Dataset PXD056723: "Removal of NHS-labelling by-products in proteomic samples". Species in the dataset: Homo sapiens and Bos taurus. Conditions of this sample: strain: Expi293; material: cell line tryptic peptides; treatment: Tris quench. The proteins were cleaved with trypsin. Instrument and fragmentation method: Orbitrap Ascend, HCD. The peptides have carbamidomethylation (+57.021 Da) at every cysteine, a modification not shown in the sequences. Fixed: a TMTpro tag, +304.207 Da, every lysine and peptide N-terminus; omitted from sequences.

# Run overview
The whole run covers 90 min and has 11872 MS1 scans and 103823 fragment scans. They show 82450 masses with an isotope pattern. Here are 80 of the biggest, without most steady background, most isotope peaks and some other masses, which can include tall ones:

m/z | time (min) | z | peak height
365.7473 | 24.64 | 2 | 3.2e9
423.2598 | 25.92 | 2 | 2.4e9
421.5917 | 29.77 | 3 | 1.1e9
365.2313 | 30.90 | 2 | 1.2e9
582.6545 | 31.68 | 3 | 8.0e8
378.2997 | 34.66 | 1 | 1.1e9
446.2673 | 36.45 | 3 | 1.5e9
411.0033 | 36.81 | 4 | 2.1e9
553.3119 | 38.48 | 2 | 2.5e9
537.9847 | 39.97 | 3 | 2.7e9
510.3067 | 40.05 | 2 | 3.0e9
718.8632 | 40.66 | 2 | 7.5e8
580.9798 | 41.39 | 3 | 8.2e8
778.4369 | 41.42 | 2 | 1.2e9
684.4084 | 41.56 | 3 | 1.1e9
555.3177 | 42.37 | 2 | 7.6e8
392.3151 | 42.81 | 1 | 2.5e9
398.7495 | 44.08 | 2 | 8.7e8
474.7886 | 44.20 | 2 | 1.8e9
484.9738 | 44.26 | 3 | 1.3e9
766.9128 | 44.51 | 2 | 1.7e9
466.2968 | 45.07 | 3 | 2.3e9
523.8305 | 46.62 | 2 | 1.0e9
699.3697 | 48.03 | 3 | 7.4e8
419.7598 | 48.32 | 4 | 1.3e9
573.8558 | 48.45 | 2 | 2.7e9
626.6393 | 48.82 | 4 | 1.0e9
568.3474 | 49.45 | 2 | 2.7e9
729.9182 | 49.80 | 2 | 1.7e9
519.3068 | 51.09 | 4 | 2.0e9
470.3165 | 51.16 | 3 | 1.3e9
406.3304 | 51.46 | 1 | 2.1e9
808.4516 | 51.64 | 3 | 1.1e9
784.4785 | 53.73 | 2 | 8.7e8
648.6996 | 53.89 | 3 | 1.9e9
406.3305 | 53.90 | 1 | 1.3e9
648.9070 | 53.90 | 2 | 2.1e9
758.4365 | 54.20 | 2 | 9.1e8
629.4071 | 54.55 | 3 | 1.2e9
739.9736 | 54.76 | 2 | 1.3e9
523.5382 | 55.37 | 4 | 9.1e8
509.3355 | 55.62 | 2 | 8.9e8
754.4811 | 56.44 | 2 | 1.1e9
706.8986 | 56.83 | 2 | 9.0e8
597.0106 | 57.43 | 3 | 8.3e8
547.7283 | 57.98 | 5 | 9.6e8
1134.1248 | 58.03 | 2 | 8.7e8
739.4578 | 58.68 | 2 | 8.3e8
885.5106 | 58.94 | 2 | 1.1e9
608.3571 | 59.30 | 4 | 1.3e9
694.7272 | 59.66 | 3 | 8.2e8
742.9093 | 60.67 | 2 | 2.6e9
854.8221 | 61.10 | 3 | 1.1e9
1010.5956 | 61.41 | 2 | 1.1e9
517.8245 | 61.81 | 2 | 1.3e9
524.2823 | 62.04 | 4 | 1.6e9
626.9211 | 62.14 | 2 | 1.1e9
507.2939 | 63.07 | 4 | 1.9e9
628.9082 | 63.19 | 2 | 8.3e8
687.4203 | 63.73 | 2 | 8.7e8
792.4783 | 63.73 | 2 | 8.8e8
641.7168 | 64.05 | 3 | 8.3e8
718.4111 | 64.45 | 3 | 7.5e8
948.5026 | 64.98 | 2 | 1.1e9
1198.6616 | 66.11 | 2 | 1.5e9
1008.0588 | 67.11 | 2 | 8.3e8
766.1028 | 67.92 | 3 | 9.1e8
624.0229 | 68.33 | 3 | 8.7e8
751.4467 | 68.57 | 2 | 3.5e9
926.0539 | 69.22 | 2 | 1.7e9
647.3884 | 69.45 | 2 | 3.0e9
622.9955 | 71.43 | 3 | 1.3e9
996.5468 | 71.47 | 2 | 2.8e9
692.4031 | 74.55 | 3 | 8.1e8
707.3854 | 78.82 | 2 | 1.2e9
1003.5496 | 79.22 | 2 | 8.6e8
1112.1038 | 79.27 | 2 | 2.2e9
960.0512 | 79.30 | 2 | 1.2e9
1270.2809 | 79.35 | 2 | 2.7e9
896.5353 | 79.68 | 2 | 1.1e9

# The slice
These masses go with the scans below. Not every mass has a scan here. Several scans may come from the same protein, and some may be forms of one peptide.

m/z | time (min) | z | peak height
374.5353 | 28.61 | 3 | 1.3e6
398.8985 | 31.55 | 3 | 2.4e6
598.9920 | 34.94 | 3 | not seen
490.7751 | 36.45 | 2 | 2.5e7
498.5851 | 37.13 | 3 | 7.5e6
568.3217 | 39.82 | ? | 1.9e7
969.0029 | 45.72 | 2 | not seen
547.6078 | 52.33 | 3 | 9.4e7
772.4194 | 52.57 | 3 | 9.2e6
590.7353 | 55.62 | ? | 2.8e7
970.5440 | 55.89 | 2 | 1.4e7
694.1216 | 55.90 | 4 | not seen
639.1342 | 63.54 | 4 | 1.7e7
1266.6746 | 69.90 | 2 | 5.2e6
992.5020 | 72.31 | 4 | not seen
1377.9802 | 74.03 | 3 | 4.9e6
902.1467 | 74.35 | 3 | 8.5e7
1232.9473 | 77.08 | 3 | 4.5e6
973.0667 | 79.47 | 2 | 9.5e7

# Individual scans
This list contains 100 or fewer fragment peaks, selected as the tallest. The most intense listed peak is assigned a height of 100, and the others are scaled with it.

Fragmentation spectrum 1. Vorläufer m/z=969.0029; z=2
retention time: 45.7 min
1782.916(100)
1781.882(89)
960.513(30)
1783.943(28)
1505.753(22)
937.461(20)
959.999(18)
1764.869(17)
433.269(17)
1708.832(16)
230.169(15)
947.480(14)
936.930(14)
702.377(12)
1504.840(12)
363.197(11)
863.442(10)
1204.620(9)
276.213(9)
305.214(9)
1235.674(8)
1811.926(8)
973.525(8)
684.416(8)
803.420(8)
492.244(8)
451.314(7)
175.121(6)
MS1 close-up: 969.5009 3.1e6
Peptide candidates:
- QTAEETGLTPLETSR - high, 99%
Peak identities:
* 960.513 = precursor-NH3++
* 959.999 = precursor-H2O++
* 433.269 = b1
* 947.480 = b6-NH3
* 702.377 = y6
* 363.197 = y3
* 863.442 = b5
* 305.214 = tag ion
* 973.525 = y9
* 803.420 = y7
* 492.244 = y4
* 175.121 = y1

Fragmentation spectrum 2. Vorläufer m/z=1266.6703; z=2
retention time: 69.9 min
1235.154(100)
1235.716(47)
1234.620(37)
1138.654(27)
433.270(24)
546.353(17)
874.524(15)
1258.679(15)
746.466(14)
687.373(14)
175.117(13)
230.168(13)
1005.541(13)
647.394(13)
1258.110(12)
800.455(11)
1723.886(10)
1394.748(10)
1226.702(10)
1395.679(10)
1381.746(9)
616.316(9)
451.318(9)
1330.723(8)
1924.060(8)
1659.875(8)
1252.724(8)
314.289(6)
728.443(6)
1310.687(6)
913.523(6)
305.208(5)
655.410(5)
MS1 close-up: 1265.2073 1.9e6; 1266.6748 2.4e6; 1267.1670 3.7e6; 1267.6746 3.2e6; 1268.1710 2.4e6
Peptide candidates:
- QLTVQMM(ox)QNPQILAALQER - low, 55%
- QLTVQM(ox)MQNPQILAALQER - low, 45%
Peak identities under the best match:
* 1138.654 = y10
* 433.270 = b1
* 546.353 = b2
* 874.524 = b5
* 746.466 = b4
* 687.373 = y6
* 175.117 = y1
* 647.394 = b3
* 800.455 = y7
* 1924.060 = b15-CH4SO

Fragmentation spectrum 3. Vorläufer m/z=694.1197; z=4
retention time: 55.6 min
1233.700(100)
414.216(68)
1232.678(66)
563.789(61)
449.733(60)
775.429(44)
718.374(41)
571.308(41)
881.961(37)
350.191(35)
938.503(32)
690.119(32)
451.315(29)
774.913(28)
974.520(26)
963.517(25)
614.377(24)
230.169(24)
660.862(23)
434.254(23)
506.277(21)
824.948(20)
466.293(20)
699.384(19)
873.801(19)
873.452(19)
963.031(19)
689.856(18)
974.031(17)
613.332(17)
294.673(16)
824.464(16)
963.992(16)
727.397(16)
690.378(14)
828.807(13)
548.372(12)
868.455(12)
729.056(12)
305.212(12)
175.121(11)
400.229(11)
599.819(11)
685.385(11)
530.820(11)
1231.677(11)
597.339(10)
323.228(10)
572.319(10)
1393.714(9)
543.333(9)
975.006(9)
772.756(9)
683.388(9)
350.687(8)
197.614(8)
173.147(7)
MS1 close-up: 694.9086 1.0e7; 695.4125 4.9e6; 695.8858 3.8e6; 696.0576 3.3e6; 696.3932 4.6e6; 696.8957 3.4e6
Peptide candidates:
- EHQQALDVLDMEEPINKR - high, 99%
Peak identities:
* 414.216 = b4++
* 563.789 = b7++
* 449.733 = b5++
* 718.374 = y9++
* 571.308 = b2
* 881.961 = y12++
* 350.191 = b3++
* 938.503 = y13++
* 774.913 = y10++
* 660.862 = y8++
* 434.254 = b1
* 506.277 = b6++
* 466.293 = y5++
* 699.384 = b3
* 873.452 = y12-NH3++
* 689.856 = precursor-NH3++++
* 974.031 = y14++
* 613.332 = b8++
* 824.464 = y11++
* 305.212 = tag ion
* 175.121 = y1
* 530.820 = y6++

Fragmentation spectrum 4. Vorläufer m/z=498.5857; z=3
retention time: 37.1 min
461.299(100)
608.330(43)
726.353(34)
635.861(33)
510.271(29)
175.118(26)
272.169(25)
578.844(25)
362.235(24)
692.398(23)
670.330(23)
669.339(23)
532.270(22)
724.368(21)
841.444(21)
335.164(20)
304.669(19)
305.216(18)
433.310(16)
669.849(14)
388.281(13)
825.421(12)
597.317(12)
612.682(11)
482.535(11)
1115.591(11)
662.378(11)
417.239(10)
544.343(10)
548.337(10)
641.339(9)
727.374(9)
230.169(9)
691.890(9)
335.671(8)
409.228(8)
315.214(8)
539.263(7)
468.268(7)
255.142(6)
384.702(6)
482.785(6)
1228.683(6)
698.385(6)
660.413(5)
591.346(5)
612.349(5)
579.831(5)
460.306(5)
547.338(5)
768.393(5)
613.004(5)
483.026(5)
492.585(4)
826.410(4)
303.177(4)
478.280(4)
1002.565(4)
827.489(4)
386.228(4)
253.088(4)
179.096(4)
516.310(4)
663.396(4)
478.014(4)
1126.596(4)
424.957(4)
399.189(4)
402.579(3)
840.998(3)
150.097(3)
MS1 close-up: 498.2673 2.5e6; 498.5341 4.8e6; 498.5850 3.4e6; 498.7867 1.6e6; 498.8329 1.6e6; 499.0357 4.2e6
Peptide candidates:
- YEEVHDLER - high, 99%
Peak identities:
* 726.353 = b3
* 175.118 = y1
* 669.339 = y5
* 532.270 = y4
* 335.164 = y5++
* 825.421 = b4
* 597.317 = b2
* 417.239 = y3
* 539.263 = b6++
* 468.268 = b1
* 384.702 = y6++
* 768.393 = y6
* 492.585 = precursor-H2O+++

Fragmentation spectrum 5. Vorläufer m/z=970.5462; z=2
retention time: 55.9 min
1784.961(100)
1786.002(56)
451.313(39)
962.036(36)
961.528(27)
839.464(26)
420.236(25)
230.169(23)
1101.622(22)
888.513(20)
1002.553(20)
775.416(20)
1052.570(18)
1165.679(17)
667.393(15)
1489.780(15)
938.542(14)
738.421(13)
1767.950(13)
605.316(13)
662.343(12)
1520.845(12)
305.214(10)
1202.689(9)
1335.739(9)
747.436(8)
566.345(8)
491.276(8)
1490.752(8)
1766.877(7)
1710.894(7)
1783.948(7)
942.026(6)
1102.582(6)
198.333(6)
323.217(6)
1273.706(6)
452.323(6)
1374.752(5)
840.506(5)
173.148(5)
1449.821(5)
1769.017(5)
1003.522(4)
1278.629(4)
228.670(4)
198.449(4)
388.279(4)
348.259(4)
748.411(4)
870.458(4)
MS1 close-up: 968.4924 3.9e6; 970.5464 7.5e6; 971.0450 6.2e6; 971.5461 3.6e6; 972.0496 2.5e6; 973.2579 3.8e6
Peptide candidates:
- DAGLGGLFLPEDK - fairly high, 95%
Peak identities:
* 451.313 = y1
* 962.036 = precursor-NH3++
* 420.236 = b1
* 888.513 = b7
* 775.416 = b6
* 1165.679 = y7
* 1489.780 = b12
* 1520.845 = y12
* 305.214 = tag ion
* 566.345 = y2
* 491.276 = b2
* 1374.752 = b11
* 1449.821 = y11

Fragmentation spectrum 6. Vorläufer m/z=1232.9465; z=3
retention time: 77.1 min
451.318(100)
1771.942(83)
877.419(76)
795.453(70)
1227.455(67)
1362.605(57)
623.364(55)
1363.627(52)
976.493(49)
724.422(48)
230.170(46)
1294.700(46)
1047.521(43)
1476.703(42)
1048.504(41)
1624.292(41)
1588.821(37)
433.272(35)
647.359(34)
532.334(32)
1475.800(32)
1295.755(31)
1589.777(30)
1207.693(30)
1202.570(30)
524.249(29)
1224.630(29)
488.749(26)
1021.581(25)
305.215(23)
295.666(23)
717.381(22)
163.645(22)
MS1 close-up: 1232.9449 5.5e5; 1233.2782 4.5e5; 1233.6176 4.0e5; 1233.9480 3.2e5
Peptide candidates:
- GAVDDDVAEADIISTVEFNHSGELLATGDK - fairly high, 90%
Peak identities:
* 451.318 = y1
* 877.419 = b6
* 795.453 = y5
* 623.364 = y3
* 976.493 = b7
* 724.422 = y4
* 1294.700 = y10
* 1047.521 = b8
* 1624.292 = y28-NH3++
* 1588.821 = b13
* 433.272 = b2
* 647.359 = b4
* 532.334 = b3
* 1207.693 = y9
* 305.215 = tag ion

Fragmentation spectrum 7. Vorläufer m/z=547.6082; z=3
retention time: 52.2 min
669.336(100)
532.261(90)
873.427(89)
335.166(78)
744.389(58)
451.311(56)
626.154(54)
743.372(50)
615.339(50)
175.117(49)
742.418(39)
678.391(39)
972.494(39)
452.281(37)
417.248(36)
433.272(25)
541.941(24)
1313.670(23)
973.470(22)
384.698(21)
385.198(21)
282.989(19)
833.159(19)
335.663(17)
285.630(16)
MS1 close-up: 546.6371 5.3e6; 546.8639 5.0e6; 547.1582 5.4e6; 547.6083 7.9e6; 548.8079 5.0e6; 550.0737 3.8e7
Compared with scan 4, the neutral mass is about 147.07 Da heavier. The peaks in common include scan 4's y1, y3, y4, y5, y5++ and y6++. Moved by the same mass: that scan's b1 to 615.339 (b2 here), b2 to 744.389 (b3 here), b3 to 873.427 (b4 here), b4 to 972.494 (b5 here).
Peptide candidates:
- FYEEVHDLER - high, 99%
Peak identities:
* 669.336 = y5
* 532.261 = y4
* 873.427 = b4
* 335.166 = y5++
* 744.389 = b3
* 615.339 = b2
* 175.117 = y1
* 972.494 = b5
* 452.281 = b1
* 417.248 = y3
* 541.941 = precursor-NH3+++
* 384.698 = y6++
* 385.198 = y6++ iso1

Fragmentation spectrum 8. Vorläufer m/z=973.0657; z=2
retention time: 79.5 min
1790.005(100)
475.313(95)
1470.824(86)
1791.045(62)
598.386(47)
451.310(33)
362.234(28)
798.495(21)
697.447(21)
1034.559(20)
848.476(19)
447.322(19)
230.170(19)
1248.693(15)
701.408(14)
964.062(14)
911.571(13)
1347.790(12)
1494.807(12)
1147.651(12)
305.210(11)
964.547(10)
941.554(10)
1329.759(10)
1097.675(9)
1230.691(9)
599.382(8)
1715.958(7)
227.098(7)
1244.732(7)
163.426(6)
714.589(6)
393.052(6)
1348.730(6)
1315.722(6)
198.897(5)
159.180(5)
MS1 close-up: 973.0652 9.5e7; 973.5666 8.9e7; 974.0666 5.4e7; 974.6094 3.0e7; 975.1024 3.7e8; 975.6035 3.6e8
Peptide candidates:
- GIPEFWLTVFK - high, 99%
Peak identities:
* 475.313 = b2
* 1470.824 = y9
* 598.386 = y2
* 362.234 = b1
* 798.495 = y4
* 697.447 = y3
* 1034.559 = b6
* 848.476 = b5
* 447.322 = a2
* 1248.693 = b8
* 701.408 = b4
* 964.062 = precursor-H2O++
* 911.571 = y5
* 1347.790 = b9
* 1494.807 = b10
* 1147.651 = b7
* 964.547 = precursor-NH3++
* 1329.759 = b9-H2O
* 1097.675 = y6
* 1230.691 = b8-H2O
* 1244.732 = y7

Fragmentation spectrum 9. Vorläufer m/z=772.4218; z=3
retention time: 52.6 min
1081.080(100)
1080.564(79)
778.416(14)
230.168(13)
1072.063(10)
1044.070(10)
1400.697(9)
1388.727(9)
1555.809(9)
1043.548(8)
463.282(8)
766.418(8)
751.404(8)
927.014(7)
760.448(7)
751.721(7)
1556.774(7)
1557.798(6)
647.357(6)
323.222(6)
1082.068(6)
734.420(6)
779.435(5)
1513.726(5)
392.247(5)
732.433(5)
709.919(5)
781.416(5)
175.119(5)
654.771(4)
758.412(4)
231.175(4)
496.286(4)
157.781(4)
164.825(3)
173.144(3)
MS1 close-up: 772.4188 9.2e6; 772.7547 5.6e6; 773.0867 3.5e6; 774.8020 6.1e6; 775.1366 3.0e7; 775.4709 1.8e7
Peptide candidates:
- SAPSIPKENFSCLTR - fairly high, 90%
Peak identities:
* 778.416 = y10++
* 1555.809 = y10
* 463.282 = b2
* 766.418 = precursor-H2O+++
* 927.014 = y13++
* 760.448 = b5
* 647.357 = b4
* 392.247 = b1
* 709.919 = b8++
* 175.119 = y1

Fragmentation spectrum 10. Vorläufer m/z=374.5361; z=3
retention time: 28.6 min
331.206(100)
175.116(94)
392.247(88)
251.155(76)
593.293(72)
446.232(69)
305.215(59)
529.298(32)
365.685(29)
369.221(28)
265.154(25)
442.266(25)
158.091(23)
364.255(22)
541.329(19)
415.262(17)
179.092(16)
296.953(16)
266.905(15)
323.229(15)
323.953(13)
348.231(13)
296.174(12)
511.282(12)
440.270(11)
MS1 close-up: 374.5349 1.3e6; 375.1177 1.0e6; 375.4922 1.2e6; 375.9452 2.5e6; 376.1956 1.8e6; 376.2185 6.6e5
Peptide candidates:
- SHFDGVR - high, 98%
Peak identities:
* 331.206 = y3
* 175.116 = y1
* 392.247 = b1
* 593.293 = y5
* 446.232 = y4
* 305.215 = tag ion
* 529.298 = b2
* 365.685 = y6++
* 265.154 = b2++
* 158.091 = y1-NH3
* 364.255 = a1
* 511.282 = b2-H2O

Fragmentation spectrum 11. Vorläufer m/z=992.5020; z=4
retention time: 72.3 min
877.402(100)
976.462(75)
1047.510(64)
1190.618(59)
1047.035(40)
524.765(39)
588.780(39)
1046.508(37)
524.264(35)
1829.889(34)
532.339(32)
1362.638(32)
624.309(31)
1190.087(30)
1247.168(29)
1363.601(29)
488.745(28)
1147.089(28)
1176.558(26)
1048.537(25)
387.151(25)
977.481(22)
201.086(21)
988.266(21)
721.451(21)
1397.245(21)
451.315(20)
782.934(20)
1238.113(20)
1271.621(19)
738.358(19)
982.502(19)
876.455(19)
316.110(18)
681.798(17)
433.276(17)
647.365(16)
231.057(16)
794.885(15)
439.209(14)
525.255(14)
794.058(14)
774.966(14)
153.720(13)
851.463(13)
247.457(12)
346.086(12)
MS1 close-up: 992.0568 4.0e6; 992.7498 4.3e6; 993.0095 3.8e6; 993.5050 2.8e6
Relative to scan 6, this peptide measures about 270.16 Da heavier. Recurring here: that scan's b2, b3, b4 and b8.
Peptide candidates:
- GAVDDDVAEADIISTVEFNHSGELLATGDKGGR - fairly high, 90%
Peak identities:
* 1047.510 = b8
* 532.339 = b3
* 1362.638 = b11
* 1176.558 = b9
* 387.151 = internal AEAD
* 988.266 = precursor-NH3++++
* 721.451 = y4
* 782.934 = y13++
* 316.110 = internal EAD
* 433.276 = b2
* 647.365 = b4
* 851.463 = y14++
* 346.086 = internal DDD

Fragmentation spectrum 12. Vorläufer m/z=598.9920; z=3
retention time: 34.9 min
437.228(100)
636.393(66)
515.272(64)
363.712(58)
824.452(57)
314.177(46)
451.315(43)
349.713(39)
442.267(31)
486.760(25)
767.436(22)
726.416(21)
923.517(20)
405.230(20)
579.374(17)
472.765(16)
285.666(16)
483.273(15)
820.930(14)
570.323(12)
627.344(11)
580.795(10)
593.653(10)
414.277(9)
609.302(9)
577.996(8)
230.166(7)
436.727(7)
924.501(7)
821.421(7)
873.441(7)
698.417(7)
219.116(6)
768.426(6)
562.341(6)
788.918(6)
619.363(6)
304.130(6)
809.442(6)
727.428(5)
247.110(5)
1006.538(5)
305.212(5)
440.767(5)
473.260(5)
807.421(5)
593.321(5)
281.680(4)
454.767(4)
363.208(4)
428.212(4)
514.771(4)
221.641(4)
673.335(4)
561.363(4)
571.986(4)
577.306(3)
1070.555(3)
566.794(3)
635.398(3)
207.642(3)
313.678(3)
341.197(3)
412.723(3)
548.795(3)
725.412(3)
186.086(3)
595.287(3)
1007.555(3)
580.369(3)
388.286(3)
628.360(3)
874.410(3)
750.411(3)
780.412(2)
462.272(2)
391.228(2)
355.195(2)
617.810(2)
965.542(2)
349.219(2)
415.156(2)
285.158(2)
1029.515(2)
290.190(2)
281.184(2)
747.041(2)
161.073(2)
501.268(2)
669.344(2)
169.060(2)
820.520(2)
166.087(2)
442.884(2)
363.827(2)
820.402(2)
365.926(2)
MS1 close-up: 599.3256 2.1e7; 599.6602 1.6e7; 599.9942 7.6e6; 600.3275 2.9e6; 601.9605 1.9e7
Peptide candidates: unassigned

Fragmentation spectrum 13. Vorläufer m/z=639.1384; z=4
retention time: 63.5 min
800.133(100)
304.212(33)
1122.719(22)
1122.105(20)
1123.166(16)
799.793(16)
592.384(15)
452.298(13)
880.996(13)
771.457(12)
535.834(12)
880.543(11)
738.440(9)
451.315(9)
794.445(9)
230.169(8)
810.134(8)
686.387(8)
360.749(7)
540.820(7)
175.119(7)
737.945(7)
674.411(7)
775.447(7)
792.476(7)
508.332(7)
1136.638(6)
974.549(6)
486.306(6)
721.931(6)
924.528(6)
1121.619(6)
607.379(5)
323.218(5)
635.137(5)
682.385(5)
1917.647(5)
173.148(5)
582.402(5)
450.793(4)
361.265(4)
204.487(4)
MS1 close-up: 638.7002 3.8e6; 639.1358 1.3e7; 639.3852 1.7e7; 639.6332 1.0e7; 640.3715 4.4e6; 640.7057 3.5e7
Peptide candidates:
- KYAVLYQPLFDKR - medium, 70%
- another sequence or form - very low, 30%
Peak identities:
* 304.212 = y2++
* 592.384 = b5++
* 738.440 = b7++ iso1
* 175.119 = y1
* 737.945 = b7++
* 486.306 = b3++
* 450.793 = b2++

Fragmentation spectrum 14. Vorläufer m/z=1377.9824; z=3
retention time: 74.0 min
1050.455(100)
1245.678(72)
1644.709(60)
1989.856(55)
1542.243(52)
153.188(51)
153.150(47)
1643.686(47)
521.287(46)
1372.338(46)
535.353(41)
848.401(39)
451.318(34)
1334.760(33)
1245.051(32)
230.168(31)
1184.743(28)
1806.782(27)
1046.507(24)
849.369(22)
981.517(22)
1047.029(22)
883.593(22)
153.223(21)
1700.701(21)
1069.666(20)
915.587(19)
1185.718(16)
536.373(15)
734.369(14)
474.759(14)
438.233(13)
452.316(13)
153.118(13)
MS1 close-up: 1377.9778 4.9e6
Peptide candidates:
- SEPDDSDPFSFDGPEIMGCTGCQIDWKK via the M+1 peak - fairly high, 85%
- SEPDDSDPFSFDGPEIMGCTGCQ(deam)IDWKK - very low, 5%
Peak identities under the best match:
* 1050.455 = b7
* 1643.686 = b12
* 521.287 = b2
* 535.353 = y3++
* 848.401 = b5
* 451.318 = y1
* 1184.743 = y4
* 1700.701 = b13

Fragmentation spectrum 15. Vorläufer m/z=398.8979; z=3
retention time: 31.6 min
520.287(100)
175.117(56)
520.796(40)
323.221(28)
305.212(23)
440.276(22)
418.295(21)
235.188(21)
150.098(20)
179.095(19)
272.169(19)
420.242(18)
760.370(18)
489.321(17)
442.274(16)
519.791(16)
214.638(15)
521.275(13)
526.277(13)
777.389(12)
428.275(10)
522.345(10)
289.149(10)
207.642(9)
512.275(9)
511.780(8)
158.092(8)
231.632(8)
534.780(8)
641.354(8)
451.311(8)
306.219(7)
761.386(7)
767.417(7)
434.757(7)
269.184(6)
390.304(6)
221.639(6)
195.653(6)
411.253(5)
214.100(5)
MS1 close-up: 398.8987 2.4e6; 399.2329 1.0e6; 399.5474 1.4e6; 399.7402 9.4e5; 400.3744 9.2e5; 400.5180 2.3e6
Peptide candidates:
- IAYDRPR - fairly high, 90%
Peak identities:
* 175.117 = y1
* 305.212 = tag ion
* 418.295 = b1
* 272.169 = y2
* 760.370 = y6-NH3
* 214.638 = y3++
* 777.389 = y6
* 428.275 = y3
* 158.092 = y1-NH3
* 767.417 = b4
* 390.304 = a1

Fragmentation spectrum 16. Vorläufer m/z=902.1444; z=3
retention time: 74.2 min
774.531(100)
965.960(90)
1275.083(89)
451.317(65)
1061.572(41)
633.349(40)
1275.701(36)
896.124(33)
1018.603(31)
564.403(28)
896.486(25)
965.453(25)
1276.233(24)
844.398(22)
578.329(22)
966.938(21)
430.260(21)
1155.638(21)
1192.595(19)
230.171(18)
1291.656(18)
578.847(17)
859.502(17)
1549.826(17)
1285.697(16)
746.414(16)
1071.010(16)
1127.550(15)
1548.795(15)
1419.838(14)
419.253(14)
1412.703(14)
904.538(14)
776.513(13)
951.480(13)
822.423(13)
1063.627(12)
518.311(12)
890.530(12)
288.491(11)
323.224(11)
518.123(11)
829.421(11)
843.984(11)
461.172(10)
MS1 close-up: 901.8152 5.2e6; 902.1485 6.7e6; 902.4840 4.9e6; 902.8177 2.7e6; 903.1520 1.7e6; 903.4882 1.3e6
Peptide candidates:
- NVDLLSDMVQEHDEPILK via the M+1 peak - low, 55%
- NVDLLSDMVQ(deam)EHDEPILK - very low, 30%
- another sequence or form - very low, 15%
Peak identities under the best match:
* 774.531 = y4
* 965.960 = b14++ iso1
* 451.317 = y1
* 1061.572 = b7
* 633.349 = b3
* 896.124 = precursor-NH3+++
* 1018.603 = y6
* 564.403 = y2
* 965.453 = b14++
* 578.329 = y7++
* 1192.595 = b8
* 1291.656 = b9
* 859.502 = b5
* 1548.795 = b11
* 419.253 = b1

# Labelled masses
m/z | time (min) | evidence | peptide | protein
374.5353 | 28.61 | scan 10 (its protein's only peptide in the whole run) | SHFDGVR | STRN3 (rests on one peptide)
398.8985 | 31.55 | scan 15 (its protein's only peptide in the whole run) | IAYDRPR | SUGP2 (rests on one peptide)
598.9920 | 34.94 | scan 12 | not assigned | -
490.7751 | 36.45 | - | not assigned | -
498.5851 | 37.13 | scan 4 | YEEVHDLER | NAP1L1 (or a close relative)
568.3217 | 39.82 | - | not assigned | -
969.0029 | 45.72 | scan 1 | QTAEETGLTPLETSR | CDC16
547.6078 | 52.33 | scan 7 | FYEEVHDLER | NAP1L1 (or a close relative)
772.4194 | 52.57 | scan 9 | SAPSIPKENFSCLTR | MDH1
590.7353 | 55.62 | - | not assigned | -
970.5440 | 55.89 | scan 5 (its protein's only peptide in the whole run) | DAGLGGLFLPEDK | RAB11FIP4 (rests on one peptide)
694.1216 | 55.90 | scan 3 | EHQQALDVLDMEEPINKR | CDC16
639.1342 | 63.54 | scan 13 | KYAVLYQPLFDKR (uncertain) | NAP1L1, if the peptide is right
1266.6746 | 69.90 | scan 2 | QLTVQMM(ox)QNPQILAALQER (site uncertain) | NAP1L1
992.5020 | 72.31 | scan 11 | GAVDDDVAEADIISTVEFNHSGELLATGDKGGR | PPP2R2A
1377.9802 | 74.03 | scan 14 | SEPDDSDPFSFDGPEIMGCTGCQIDWKK via the M+1 peak | NAP1L1
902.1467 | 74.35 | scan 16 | NVDLLSDMVQEHDEPILK via the M+1 peak (uncertain) | NAP1L1
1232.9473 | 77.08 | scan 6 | GAVDDDVAEADIISTVEFNHSGELLATGDK | PPP2R2A
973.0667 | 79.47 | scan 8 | GIPEFWLTVFK | NAP1L1

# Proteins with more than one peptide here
- Scans 1 and 3: 2 peptides of Cell division cycle protein 16 homolog (CDC16, Q13042). These scans cover residues 85-102 and 573-587 of its 620 residues.
- Scans 2, 4, 7, 8, 14 and 16: 6 peptides of Nucleosome assembly protein 1-like 1 (NAP1L1, P55209). These scans cover residues 37-55, 95-104, 166-194 and 237-264 of its 391 residues. 2 of the peptides could also come from a close relative. Scan 13 may belong here too.
- Scans 6 and 11: 2 peptides of Serine/threonine-protein phosphatase 2A 55 kDa regulatory subunit B alpha isoform (PPP2R2A, P63151). These scans cover residues 19-51 of its 447 residues.